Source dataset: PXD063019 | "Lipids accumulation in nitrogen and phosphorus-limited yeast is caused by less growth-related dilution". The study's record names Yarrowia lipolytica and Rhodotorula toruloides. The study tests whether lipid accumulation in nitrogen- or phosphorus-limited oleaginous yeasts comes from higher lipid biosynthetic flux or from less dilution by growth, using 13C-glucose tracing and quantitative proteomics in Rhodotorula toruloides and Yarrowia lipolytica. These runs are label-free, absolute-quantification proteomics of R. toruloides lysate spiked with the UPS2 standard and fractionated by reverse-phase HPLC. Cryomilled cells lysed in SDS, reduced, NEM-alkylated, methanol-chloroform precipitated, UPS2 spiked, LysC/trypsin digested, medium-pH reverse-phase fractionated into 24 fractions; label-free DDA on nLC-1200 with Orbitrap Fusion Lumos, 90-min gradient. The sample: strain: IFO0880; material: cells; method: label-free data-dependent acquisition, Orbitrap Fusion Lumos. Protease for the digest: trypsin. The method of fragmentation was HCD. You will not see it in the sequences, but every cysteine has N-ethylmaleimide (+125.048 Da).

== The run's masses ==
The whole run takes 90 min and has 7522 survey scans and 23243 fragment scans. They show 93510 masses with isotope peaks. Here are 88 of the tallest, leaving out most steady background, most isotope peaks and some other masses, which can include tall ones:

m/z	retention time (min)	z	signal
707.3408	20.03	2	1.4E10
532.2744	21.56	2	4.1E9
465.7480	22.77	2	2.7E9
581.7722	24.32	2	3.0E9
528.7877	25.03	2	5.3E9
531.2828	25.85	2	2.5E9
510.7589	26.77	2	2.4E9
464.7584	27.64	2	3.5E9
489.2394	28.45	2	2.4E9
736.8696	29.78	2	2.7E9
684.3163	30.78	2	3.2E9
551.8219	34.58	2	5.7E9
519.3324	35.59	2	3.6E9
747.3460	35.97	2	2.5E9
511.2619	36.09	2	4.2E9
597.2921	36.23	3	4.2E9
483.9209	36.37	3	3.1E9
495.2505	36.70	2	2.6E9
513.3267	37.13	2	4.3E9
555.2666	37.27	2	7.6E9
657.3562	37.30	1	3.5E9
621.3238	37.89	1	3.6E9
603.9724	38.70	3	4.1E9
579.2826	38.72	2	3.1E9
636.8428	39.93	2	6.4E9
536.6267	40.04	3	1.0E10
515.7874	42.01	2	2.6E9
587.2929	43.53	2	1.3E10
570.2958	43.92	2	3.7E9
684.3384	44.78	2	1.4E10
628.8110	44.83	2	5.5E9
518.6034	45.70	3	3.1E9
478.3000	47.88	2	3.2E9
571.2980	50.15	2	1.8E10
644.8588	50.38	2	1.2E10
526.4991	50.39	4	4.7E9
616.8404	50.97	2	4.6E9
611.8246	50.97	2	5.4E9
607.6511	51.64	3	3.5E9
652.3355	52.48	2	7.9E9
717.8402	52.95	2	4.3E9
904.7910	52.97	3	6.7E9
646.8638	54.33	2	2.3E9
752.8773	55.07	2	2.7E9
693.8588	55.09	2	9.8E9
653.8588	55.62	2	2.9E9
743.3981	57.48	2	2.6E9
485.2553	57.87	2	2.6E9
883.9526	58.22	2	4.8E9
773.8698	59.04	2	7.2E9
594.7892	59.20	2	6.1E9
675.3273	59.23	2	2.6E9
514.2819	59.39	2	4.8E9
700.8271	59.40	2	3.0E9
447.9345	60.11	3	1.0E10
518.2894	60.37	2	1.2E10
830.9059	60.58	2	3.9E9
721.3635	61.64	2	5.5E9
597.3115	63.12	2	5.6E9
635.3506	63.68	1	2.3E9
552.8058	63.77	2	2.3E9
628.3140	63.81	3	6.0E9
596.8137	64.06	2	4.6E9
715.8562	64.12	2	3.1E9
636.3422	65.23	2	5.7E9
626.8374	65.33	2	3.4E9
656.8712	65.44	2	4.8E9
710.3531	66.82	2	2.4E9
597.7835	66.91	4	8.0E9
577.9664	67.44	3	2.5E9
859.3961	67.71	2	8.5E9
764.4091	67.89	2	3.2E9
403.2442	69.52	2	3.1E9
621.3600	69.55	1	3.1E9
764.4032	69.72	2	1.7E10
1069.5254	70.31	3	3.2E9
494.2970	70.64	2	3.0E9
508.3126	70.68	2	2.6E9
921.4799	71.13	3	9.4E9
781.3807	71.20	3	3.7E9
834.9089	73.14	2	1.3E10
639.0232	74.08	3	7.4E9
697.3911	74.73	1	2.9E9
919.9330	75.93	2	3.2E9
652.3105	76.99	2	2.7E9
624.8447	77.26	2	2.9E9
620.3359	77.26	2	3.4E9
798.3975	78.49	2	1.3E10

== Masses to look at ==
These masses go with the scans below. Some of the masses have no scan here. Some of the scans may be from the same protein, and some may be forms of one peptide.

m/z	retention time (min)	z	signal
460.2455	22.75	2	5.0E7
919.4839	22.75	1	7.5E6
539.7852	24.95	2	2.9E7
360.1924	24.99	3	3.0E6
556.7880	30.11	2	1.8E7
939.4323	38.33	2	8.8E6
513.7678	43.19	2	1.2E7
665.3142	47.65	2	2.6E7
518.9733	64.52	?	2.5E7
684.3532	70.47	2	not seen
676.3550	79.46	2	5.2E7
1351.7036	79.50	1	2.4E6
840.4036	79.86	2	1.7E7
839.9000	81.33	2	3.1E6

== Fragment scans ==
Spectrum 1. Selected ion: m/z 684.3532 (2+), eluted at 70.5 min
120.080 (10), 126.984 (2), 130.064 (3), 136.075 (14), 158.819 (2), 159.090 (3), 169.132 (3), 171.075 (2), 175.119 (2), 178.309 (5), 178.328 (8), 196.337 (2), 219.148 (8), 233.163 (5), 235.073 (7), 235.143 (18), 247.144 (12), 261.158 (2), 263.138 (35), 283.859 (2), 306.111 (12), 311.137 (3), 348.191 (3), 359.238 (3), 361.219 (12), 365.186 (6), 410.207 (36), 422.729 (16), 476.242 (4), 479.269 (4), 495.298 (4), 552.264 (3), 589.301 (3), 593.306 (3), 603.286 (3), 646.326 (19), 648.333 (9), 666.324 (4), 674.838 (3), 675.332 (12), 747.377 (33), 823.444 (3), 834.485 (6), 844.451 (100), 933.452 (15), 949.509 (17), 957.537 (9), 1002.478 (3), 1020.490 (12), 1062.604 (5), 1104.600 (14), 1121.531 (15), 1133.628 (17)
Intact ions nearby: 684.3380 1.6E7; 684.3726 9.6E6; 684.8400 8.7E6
Peptide candidates:
#1 SM[Oxidation]ALDSFQLLAR, probability 0.90
From: BY PROTMAP: gi|472581377|gb|EMS19116.1| condensin complex subunit 3 [Rhodosporidium toruloides NP11] gi|647395435|emb|CDR36846.1| RHTO0S02e07602g1_1 [Rhodosporidium toruloides] (FGENESH: predicted gene_8.255, A0A0K3CFN8)
Ions assigned:
imm. F: 120.080
b2-CH4SO: 171.075
y1: 175.119
b2: 235.073
b3: 306.111
y3: 359.238
y7: 834.485
y8: 949.509
y9: 1062.604
y10: 1133.628
Apparently also in the isolation window: VYFLPVTADSVR [z=2] - b2 263.138, y3 361.219, b3 410.207, y4 476.242, y6 648.333, y8 844.451, y9 957.537, y10 1104.600

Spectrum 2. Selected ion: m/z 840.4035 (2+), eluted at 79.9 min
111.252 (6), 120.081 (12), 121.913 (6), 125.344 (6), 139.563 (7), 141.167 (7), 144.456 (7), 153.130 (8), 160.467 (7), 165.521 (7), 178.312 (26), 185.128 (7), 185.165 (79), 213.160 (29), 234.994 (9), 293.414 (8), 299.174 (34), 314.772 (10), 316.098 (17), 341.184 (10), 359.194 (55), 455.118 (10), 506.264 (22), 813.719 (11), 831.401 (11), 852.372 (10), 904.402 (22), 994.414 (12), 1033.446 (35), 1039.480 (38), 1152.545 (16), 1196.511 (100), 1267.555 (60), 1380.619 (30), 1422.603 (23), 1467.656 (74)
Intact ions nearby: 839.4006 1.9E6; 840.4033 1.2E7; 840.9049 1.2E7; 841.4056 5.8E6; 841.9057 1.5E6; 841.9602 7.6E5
Peptide candidates:
#1 LANLAYEMCEAAVR selected as M+1, probability 0.90
From: BY PROTMAP: gi|342320542|gb|EGU12482.1| Parotid hormone [Rhodotorula glutinis ATCC 204091] (FGENESH: predicted gene_7.101, A0A0K3CH55)
Ions assigned:
b2: 185.128
b3: 299.174
precursor-NH3 2+: 831.401
y7: 904.402
y8: 1033.446
y9: 1196.511
y10: 1267.555
y11: 1380.619

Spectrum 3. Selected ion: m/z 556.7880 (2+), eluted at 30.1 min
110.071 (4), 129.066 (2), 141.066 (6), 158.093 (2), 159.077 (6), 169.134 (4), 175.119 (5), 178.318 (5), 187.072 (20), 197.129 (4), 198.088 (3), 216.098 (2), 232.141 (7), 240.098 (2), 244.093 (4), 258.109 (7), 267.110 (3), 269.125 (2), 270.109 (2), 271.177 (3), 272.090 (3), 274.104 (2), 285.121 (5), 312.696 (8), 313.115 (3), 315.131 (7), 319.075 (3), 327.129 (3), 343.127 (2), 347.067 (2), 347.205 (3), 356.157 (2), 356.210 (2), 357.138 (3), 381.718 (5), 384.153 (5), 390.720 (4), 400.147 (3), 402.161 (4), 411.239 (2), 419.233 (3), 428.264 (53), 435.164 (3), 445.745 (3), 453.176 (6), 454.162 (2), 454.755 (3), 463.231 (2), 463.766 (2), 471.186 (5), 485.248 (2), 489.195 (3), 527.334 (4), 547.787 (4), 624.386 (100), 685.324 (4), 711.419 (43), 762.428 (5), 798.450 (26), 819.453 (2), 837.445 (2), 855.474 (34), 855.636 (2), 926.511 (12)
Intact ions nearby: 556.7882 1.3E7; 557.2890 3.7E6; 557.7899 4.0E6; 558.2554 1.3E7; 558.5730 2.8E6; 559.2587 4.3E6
Peptide candidates:
#1 ADAGSSPVPVGR, probability 0.99
From: BY PROTMAP: gi|472582070|gb|EMS19772.1| transcription regulator [Rhodosporidium toruloides NP11] gi|647394338|emb|CDR35567.1| RHTO0S01e02190g1_1 [Rhodosporidium toruloides] (FGENESH: predicted gene_10.255, A0A0K3CLH0)
Ions assigned:
int. AG: 129.066
y1-NH3: 158.093
a2: 159.077
int. PV-CO: 169.134
y1: 175.119
b2: 187.072
int. PV: 197.129
int. AGS-H2O: 198.088
int. AGS: 216.098
y2: 232.141
b3-H2O: 240.098
int. DAG: 244.093
b3: 258.109
y6 2+: 312.696
b4: 315.131
y7-H2O 2+: 347.205
y7 2+: 356.210
b5-H2O: 384.153
y8-H2O 2+: 390.720
b5: 402.161
y4-NH3: 411.239
y9-H2O 2+: 419.233
y4: 428.264
y10-H2O 2+: 454.755
b6-H2O: 471.186
b6: 489.195
y5: 527.334
precursor-H2O 2+: 547.787
y6: 624.386
b8: 685.324
y7: 711.419
y8: 798.450
y9: 855.474
y10: 926.511

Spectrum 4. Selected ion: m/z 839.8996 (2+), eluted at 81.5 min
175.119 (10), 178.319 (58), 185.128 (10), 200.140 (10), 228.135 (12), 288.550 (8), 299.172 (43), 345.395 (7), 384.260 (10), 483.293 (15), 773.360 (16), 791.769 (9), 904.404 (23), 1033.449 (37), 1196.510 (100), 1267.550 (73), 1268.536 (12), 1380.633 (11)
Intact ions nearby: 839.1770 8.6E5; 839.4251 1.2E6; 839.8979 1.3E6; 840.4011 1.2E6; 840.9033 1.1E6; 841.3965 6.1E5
Peptide candidates:
#1 LANLAYEMCEAAVR, probability 0.99
From: BY PROTMAP: gi|342320542|gb|EGU12482.1| Parotid hormone [Rhodotorula glutinis ATCC 204091] (FGENESH: predicted gene_7.101, A0A0K3CH55)
Ions assigned:
y1: 175.119
b2: 185.128
int. NL-CO: 200.140
int. NL: 228.135
b3: 299.172
b5: 483.293
y6: 773.360
y7: 904.404
y8: 1033.449
y9: 1196.510
y10: 1267.550
y11: 1380.633

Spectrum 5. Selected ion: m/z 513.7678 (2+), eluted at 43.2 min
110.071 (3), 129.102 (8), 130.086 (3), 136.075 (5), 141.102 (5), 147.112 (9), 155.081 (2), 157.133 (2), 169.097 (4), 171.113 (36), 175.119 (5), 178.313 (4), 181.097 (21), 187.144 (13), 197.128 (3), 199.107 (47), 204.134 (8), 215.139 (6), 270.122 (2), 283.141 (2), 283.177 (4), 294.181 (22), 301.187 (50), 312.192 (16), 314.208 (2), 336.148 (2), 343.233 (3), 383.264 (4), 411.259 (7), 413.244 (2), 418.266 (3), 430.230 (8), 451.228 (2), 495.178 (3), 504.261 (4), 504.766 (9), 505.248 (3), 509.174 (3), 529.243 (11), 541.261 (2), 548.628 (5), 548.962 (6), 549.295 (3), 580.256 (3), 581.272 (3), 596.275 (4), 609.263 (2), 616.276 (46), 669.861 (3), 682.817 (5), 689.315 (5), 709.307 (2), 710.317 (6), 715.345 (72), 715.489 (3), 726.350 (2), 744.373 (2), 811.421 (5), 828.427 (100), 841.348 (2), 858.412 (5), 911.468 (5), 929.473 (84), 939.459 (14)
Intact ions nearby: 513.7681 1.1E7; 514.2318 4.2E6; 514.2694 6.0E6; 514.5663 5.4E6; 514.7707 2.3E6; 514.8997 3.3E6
Peptide candidates:
#1 PTIVSCPGK, probability 0.99
From: Phosphomevalonate kinase (FGENESH: predicted gene_1.296, A0A0K3C7I9)
Ions assigned:
y1-H2O: 129.102
y1-NH3: 130.086
y1: 147.112
int. PG: 155.081
a2: 171.113
b2-H2O: 181.097
int. TI-CO: 187.144
int. TI-H2O: 197.128
b2: 199.107
y2: 204.134
int. TI: 215.139
y3-H2O: 283.177
b3-H2O: 294.181
y3: 301.187
b3: 312.192
int. TIV: 314.208
a4: 383.264
b4: 411.259
precursor-H2O 2+: 504.766
y4: 529.243
y5: 616.276
y6: 715.345
b6: 726.350
y7: 828.427
y8-H2O: 911.468
y8: 929.473

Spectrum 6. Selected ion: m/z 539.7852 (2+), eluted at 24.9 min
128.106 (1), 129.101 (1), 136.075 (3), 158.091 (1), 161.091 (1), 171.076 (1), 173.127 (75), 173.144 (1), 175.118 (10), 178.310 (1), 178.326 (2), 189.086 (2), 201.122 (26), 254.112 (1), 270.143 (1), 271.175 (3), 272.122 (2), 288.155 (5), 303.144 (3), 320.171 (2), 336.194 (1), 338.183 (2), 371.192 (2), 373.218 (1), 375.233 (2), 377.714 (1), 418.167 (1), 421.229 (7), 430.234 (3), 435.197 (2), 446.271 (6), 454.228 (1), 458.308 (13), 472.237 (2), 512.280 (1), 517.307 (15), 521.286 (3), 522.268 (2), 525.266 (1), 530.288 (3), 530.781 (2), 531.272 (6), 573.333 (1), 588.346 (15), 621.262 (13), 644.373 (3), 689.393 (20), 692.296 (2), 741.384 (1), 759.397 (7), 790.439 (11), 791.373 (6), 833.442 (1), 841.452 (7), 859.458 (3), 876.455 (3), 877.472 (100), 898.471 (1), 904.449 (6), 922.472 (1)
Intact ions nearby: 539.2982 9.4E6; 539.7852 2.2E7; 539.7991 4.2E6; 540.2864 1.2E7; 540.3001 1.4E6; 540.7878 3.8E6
Peptide candidates:
#1 YRDADAVIR, probability 0.99
From: BY PROTMAP: gi|472587509|gb|EMS25005.1| cohesin complex subunit SA-1/2 [Rhodosporidium toruloides NP11] gi|647398558|emb|CDR42575.1| RHTO0S07e01508g1_1 [Rhodosporidium toruloides] (FGENESH: predicted gene_7.15, A0A0K3CDJ1)
Ions assigned:
imm. Y: 136.075
y1-NH3: 158.091
y1: 175.118
y2-NH3: 271.175
b2-NH3: 303.144
b2: 320.171
y7-H2O 2+: 371.192
b3-NH3: 418.167
b3: 435.197
y4: 458.308
precursor-H2O 2+: 530.781
precursor-NH3 2+: 531.272
y5: 573.333
b5: 621.262
y6: 644.373
b6: 692.296
y7-H2O: 741.384
y7: 759.397
b7: 791.373
a8: 876.455
y8-NH3: 898.471
b8: 904.449

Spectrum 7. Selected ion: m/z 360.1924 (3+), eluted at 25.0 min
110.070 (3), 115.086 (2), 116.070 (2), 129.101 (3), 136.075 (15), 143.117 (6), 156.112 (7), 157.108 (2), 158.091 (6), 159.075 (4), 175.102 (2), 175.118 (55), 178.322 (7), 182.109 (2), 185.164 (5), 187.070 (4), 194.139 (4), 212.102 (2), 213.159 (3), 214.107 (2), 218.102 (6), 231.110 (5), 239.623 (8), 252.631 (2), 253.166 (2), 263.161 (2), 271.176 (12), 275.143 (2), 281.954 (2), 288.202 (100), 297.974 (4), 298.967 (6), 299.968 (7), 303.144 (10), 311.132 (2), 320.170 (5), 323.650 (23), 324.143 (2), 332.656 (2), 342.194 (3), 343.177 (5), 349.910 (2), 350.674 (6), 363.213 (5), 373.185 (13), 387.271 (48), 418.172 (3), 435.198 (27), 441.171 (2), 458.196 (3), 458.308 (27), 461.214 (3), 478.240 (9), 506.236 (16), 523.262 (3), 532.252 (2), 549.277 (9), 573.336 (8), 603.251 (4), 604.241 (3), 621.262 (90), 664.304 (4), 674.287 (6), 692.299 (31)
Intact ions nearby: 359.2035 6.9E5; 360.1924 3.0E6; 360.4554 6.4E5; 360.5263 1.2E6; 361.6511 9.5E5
The same neutral mass as scan 6, in a different charge state and at about the same time. The peaks in common include scan 6's b2, b3, b5, b6, y1, y4 and y5.
Peptide candidates:
#1 YRDADAVIR, probability 0.99
From: BY PROTMAP: gi|472587509|gb|EMS25005.1| cohesin complex subunit SA-1/2 [Rhodosporidium toruloides NP11] gi|647398558|emb|CDR42575.1| RHTO0S07e01508g1_1 [Rhodosporidium toruloides] (FGENESH: predicted gene_7.15, A0A0K3CDJ1)
Ions assigned:
imm. Y: 136.075
y1-H2O: 157.108
y1-NH3: 158.091
int. DA-CO: 159.075
y1: 175.118
int. VI-CO: 185.164
int. DA: 187.070
y3 2+: 194.139
int. VI: 213.159
b3 2+: 218.102
y2-NH3: 271.176
y2: 288.202
b2-NH3: 303.144
b5 2+: 311.132
b2: 320.170
y3: 387.271
b3-NH3: 418.172
b3: 435.198
int. RDAD: 458.196
y4: 458.308
a4: 478.240
b4: 506.236
y5: 573.336
b5-H2O: 603.251
b5-NH3: 604.241
b5: 621.262
a6: 664.304
b6-H2O: 674.287
b6: 692.299

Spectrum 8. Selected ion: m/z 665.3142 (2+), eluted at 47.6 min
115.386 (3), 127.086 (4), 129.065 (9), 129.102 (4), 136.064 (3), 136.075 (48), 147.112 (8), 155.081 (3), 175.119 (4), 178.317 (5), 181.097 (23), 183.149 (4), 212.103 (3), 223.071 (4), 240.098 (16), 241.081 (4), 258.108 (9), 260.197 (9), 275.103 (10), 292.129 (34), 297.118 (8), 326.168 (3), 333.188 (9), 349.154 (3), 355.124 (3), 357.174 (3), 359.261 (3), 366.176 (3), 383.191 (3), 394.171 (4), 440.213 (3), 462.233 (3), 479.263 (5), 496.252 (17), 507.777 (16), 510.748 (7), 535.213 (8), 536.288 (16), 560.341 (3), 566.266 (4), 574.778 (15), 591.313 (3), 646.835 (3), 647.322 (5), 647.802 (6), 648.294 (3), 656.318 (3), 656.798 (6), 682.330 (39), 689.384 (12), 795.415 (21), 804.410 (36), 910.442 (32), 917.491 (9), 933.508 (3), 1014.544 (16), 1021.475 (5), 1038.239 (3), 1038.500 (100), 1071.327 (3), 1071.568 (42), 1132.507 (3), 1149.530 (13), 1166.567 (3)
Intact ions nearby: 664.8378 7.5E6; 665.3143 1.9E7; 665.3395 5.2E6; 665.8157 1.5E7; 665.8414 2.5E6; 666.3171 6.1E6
Peptide candidates:
#1 YQQDIWYSAR, probability 0.99
From: Cyclin-dependent kinases regulatory subunit (FGENESH: predicted gene_9.10, A0A061BLW6)
Ions assigned:
imm. Y: 136.075
y1: 175.119
b2-NH3: 275.103
b2: 292.129
y3: 333.188
int. QDI: 357.174
y4: 496.252
y8-H2O 2+: 510.748
b4: 535.213
y9-H2O 2+: 574.778
b5: 648.294
precursor-NH3 2+: 656.798
y5: 682.330
y6: 795.415
y7: 910.442
y8-NH3: 1021.475
y8: 1038.500
y9-NH3: 1149.530
y9: 1166.567
Apparently also in the isolation window: EQGPLDENSVLK [z=2] - y1 147.112, b2 258.108, y2 260.197, y5 560.341, y6 689.384, y7 804.410, y8 917.491, y9 1014.544, y10 1071.568

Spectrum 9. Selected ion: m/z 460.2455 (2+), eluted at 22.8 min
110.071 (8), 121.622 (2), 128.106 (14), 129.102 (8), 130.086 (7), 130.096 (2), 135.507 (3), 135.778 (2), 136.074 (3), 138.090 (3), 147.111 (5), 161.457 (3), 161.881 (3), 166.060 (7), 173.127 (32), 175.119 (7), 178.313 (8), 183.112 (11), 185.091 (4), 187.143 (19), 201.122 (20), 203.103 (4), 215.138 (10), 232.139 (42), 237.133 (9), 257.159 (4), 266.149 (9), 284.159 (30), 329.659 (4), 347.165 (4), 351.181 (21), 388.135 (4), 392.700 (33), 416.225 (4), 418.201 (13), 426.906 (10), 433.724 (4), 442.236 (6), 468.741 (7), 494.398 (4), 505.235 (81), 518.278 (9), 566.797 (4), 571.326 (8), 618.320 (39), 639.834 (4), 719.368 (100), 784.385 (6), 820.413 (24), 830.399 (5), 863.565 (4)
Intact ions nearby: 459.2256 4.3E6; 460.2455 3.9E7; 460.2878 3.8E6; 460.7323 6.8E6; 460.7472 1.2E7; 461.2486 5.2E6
Peptide candidates:
#1 VTTLSADGR, probability 0.99
From: BY PROTMAP: gi|472581377|gb|EMS19116.1| condensin complex subunit 3 [Rhodosporidium toruloides NP11] gi|647395435|emb|CDR36846.1| RHTO0S02e07602g1_1 [Rhodosporidium toruloides] (FGENESH: predicted gene_8.255, A0A0K3CFN8)
Ions assigned:
a2: 173.127
y1: 175.119
b2-H2O: 183.112
int. TT-H2O: 185.091
int. TL-CO: 187.143
b2: 201.122
int. TT: 203.103
int. TL: 215.138
y2: 232.139
b3-H2O: 284.159
y3: 347.165
y7-H2O 2+: 351.181
y4: 418.201
y5: 505.235
y6: 618.320
y7: 719.368
y8: 820.413

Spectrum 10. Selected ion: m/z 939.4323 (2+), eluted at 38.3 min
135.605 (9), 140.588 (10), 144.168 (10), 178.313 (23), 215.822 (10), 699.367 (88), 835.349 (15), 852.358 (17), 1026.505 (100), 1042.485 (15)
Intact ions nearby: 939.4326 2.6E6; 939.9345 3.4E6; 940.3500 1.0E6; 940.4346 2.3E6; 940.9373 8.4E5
Peptide candidates:
#1 YMGEQSGVPTEPPEQTK, probability 0.60
From: Phosphomevalonate kinase (FGENESH: predicted gene_1.296, A0A0K3C7I9), if the peptide is right
Ions assigned:
y6: 699.367
b8: 852.358
y9: 1026.505

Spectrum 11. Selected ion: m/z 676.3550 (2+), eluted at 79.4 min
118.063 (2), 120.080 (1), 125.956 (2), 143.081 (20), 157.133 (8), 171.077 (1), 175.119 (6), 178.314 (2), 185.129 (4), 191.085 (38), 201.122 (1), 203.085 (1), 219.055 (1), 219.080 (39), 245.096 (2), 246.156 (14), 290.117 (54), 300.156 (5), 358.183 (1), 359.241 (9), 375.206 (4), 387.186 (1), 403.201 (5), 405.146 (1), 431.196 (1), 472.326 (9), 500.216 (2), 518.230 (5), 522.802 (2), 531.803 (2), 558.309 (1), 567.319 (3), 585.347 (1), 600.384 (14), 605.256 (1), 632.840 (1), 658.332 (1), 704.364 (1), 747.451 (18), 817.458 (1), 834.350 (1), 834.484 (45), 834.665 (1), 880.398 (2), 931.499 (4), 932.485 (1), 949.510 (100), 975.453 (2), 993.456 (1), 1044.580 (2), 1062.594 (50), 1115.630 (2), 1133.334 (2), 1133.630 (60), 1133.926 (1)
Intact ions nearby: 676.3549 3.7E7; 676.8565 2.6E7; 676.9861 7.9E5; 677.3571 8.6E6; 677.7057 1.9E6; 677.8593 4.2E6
Relative to scan 1, the neutral mass is about 16.00 Da lighter. The peaks in common include that scan's y1, y3, y7, y8, y9 and y10. Moved by the same mass: scan 1's b2 to 219.080, b3 to 290.117.
Peptide candidates:
#1 SMALDSFQLLAR, probability 0.99
From: BY PROTMAP: gi|472581377|gb|EMS19116.1| condensin complex subunit 3 [Rhodosporidium toruloides NP11] gi|647395435|emb|CDR36846.1| RHTO0S02e07602g1_1 [Rhodosporidium toruloides] (FGENESH: predicted gene_8.255, A0A0K3CFN8)
Ions assigned:
imm. F: 120.080
int. AL-CO: 157.133
y1: 175.119
int. AL: 185.129
a2: 191.085
int. MA: 203.085
b2: 219.080
y2: 246.156
b3: 290.117
int. ALD: 300.156
y3: 359.241
a4: 375.206
int. ALDS: 387.186
b4: 403.201
int. MALD: 431.196
y4: 472.326
b5-H2O: 500.216
b5: 518.230
y9 2+: 531.803
y10-H2O 2+: 558.309
y10 2+: 567.319
y5: 600.384
b6: 605.256
y11 2+: 632.840
y6: 747.451
y7-NH3: 817.458
y7: 834.484
y8-H2O: 931.499
y8-NH3: 932.485
y8: 949.510
b9-H2O: 975.453
y9-H2O: 1044.580
y9: 1062.594
y10-H2O: 1115.630
y10: 1133.630

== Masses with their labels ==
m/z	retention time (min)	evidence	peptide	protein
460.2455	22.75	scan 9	VTTLSADGR	BY PROTMAP: gi|472581377|gb|EMS19116.1| condensin complex subunit 3 [Rhodosporidium toruloides NP11] gi|647395435|emb|CDR36846.1| RHTO0S02e07602g1_1 [Rhodosporidium toruloides] (A0A0K3CFN8)
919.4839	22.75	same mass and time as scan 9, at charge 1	VTTLSADGR	BY PROTMAP: gi|472581377|gb|EMS19116.1| condensin complex subunit 3 [Rhodosporidium toruloides NP11] gi|647395435|emb|CDR36846.1| RHTO0S02e07602g1_1 [Rhodosporidium toruloides] (A0A0K3CFN8)
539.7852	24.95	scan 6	YRDADAVIR	BY PROTMAP: gi|472587509|gb|EMS25005.1| cohesin complex subunit SA-1/2 [Rhodosporidium toruloides NP11] gi|647398558|emb|CDR42575.1| RHTO0S07e01508g1_1 [Rhodosporidium toruloides] (A0A0K3CDJ1)
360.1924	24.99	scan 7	YRDADAVIR	BY PROTMAP: gi|472587509|gb|EMS25005.1| cohesin complex subunit SA-1/2 [Rhodosporidium toruloides NP11] gi|647398558|emb|CDR42575.1| RHTO0S07e01508g1_1 [Rhodosporidium toruloides] (A0A0K3CDJ1)
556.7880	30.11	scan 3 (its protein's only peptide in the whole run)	ADAGSSPVPVGR	BY PROTMAP: gi|472582070|gb|EMS19772.1| transcription regulator [Rhodosporidium toruloides NP11] gi|647394338|emb|CDR35567.1| RHTO0S01e02190g1_1 [Rhodosporidium toruloides] (A0A0K3CLH0) (rests on one peptide)
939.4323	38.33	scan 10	YMGEQSGVPTEPPEQTK (uncertain)	Phosphomevalonate kinase (A0A0K3C7I9), if the peptide is right
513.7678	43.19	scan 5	PTIVSCPGK	Phosphomevalonate kinase (A0A0K3C7I9)
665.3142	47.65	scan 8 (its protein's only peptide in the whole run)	YQQDIWYSAR	Cyclin-dependent kinases regulatory subunit (A0A061BLW6) (rests on one peptide)
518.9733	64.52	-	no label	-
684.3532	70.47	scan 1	SM[Oxidation]ALDSFQLLAR	BY PROTMAP: gi|472581377|gb|EMS19116.1| condensin complex subunit 3 [Rhodosporidium toruloides NP11] gi|647395435|emb|CDR36846.1| RHTO0S02e07602g1_1 [Rhodosporidium toruloides] (A0A0K3CFN8)
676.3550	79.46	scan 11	SMALDSFQLLAR	BY PROTMAP: gi|472581377|gb|EMS19116.1| condensin complex subunit 3 [Rhodosporidium toruloides NP11] gi|647395435|emb|CDR36846.1| RHTO0S02e07602g1_1 [Rhodosporidium toruloides] (A0A0K3CFN8)
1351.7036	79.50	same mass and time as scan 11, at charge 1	SMALDSFQLLAR	BY PROTMAP: gi|472581377|gb|EMS19116.1| condensin complex subunit 3 [Rhodosporidium toruloides NP11] gi|647395435|emb|CDR36846.1| RHTO0S02e07602g1_1 [Rhodosporidium toruloides] (A0A0K3CFN8)
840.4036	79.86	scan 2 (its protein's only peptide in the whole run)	LANLAYEMCEAAVR selected as M+1	BY PROTMAP: gi|342320542|gb|EGU12482.1| Parotid hormone [Rhodotorula glutinis ATCC 204091] (A0A0K3CH55) (rests on one peptide)
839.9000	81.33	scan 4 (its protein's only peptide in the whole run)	LANLAYEMCEAAVR	BY PROTMAP: gi|342320542|gb|EGU12482.1| Parotid hormone [Rhodotorula glutinis ATCC 204091] (A0A0K3CH55) (rests on one peptide)

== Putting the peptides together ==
- Scans 1, 9 and 11: 2 peptides of BY PROTMAP: gi|472581377|gb|EMS19116.1| condensin complex subunit 3 [Rhodosporidium toruloides NP11] gi|647395435|emb|CDR36846.1| RHTO0S02e07602g1_1 [Rhodosporidium toruloides] (FGENESH: predicted gene_8.255, A0A0K3CFN8). These scans cover residues 58-66 and 643-654 of its 959 residues.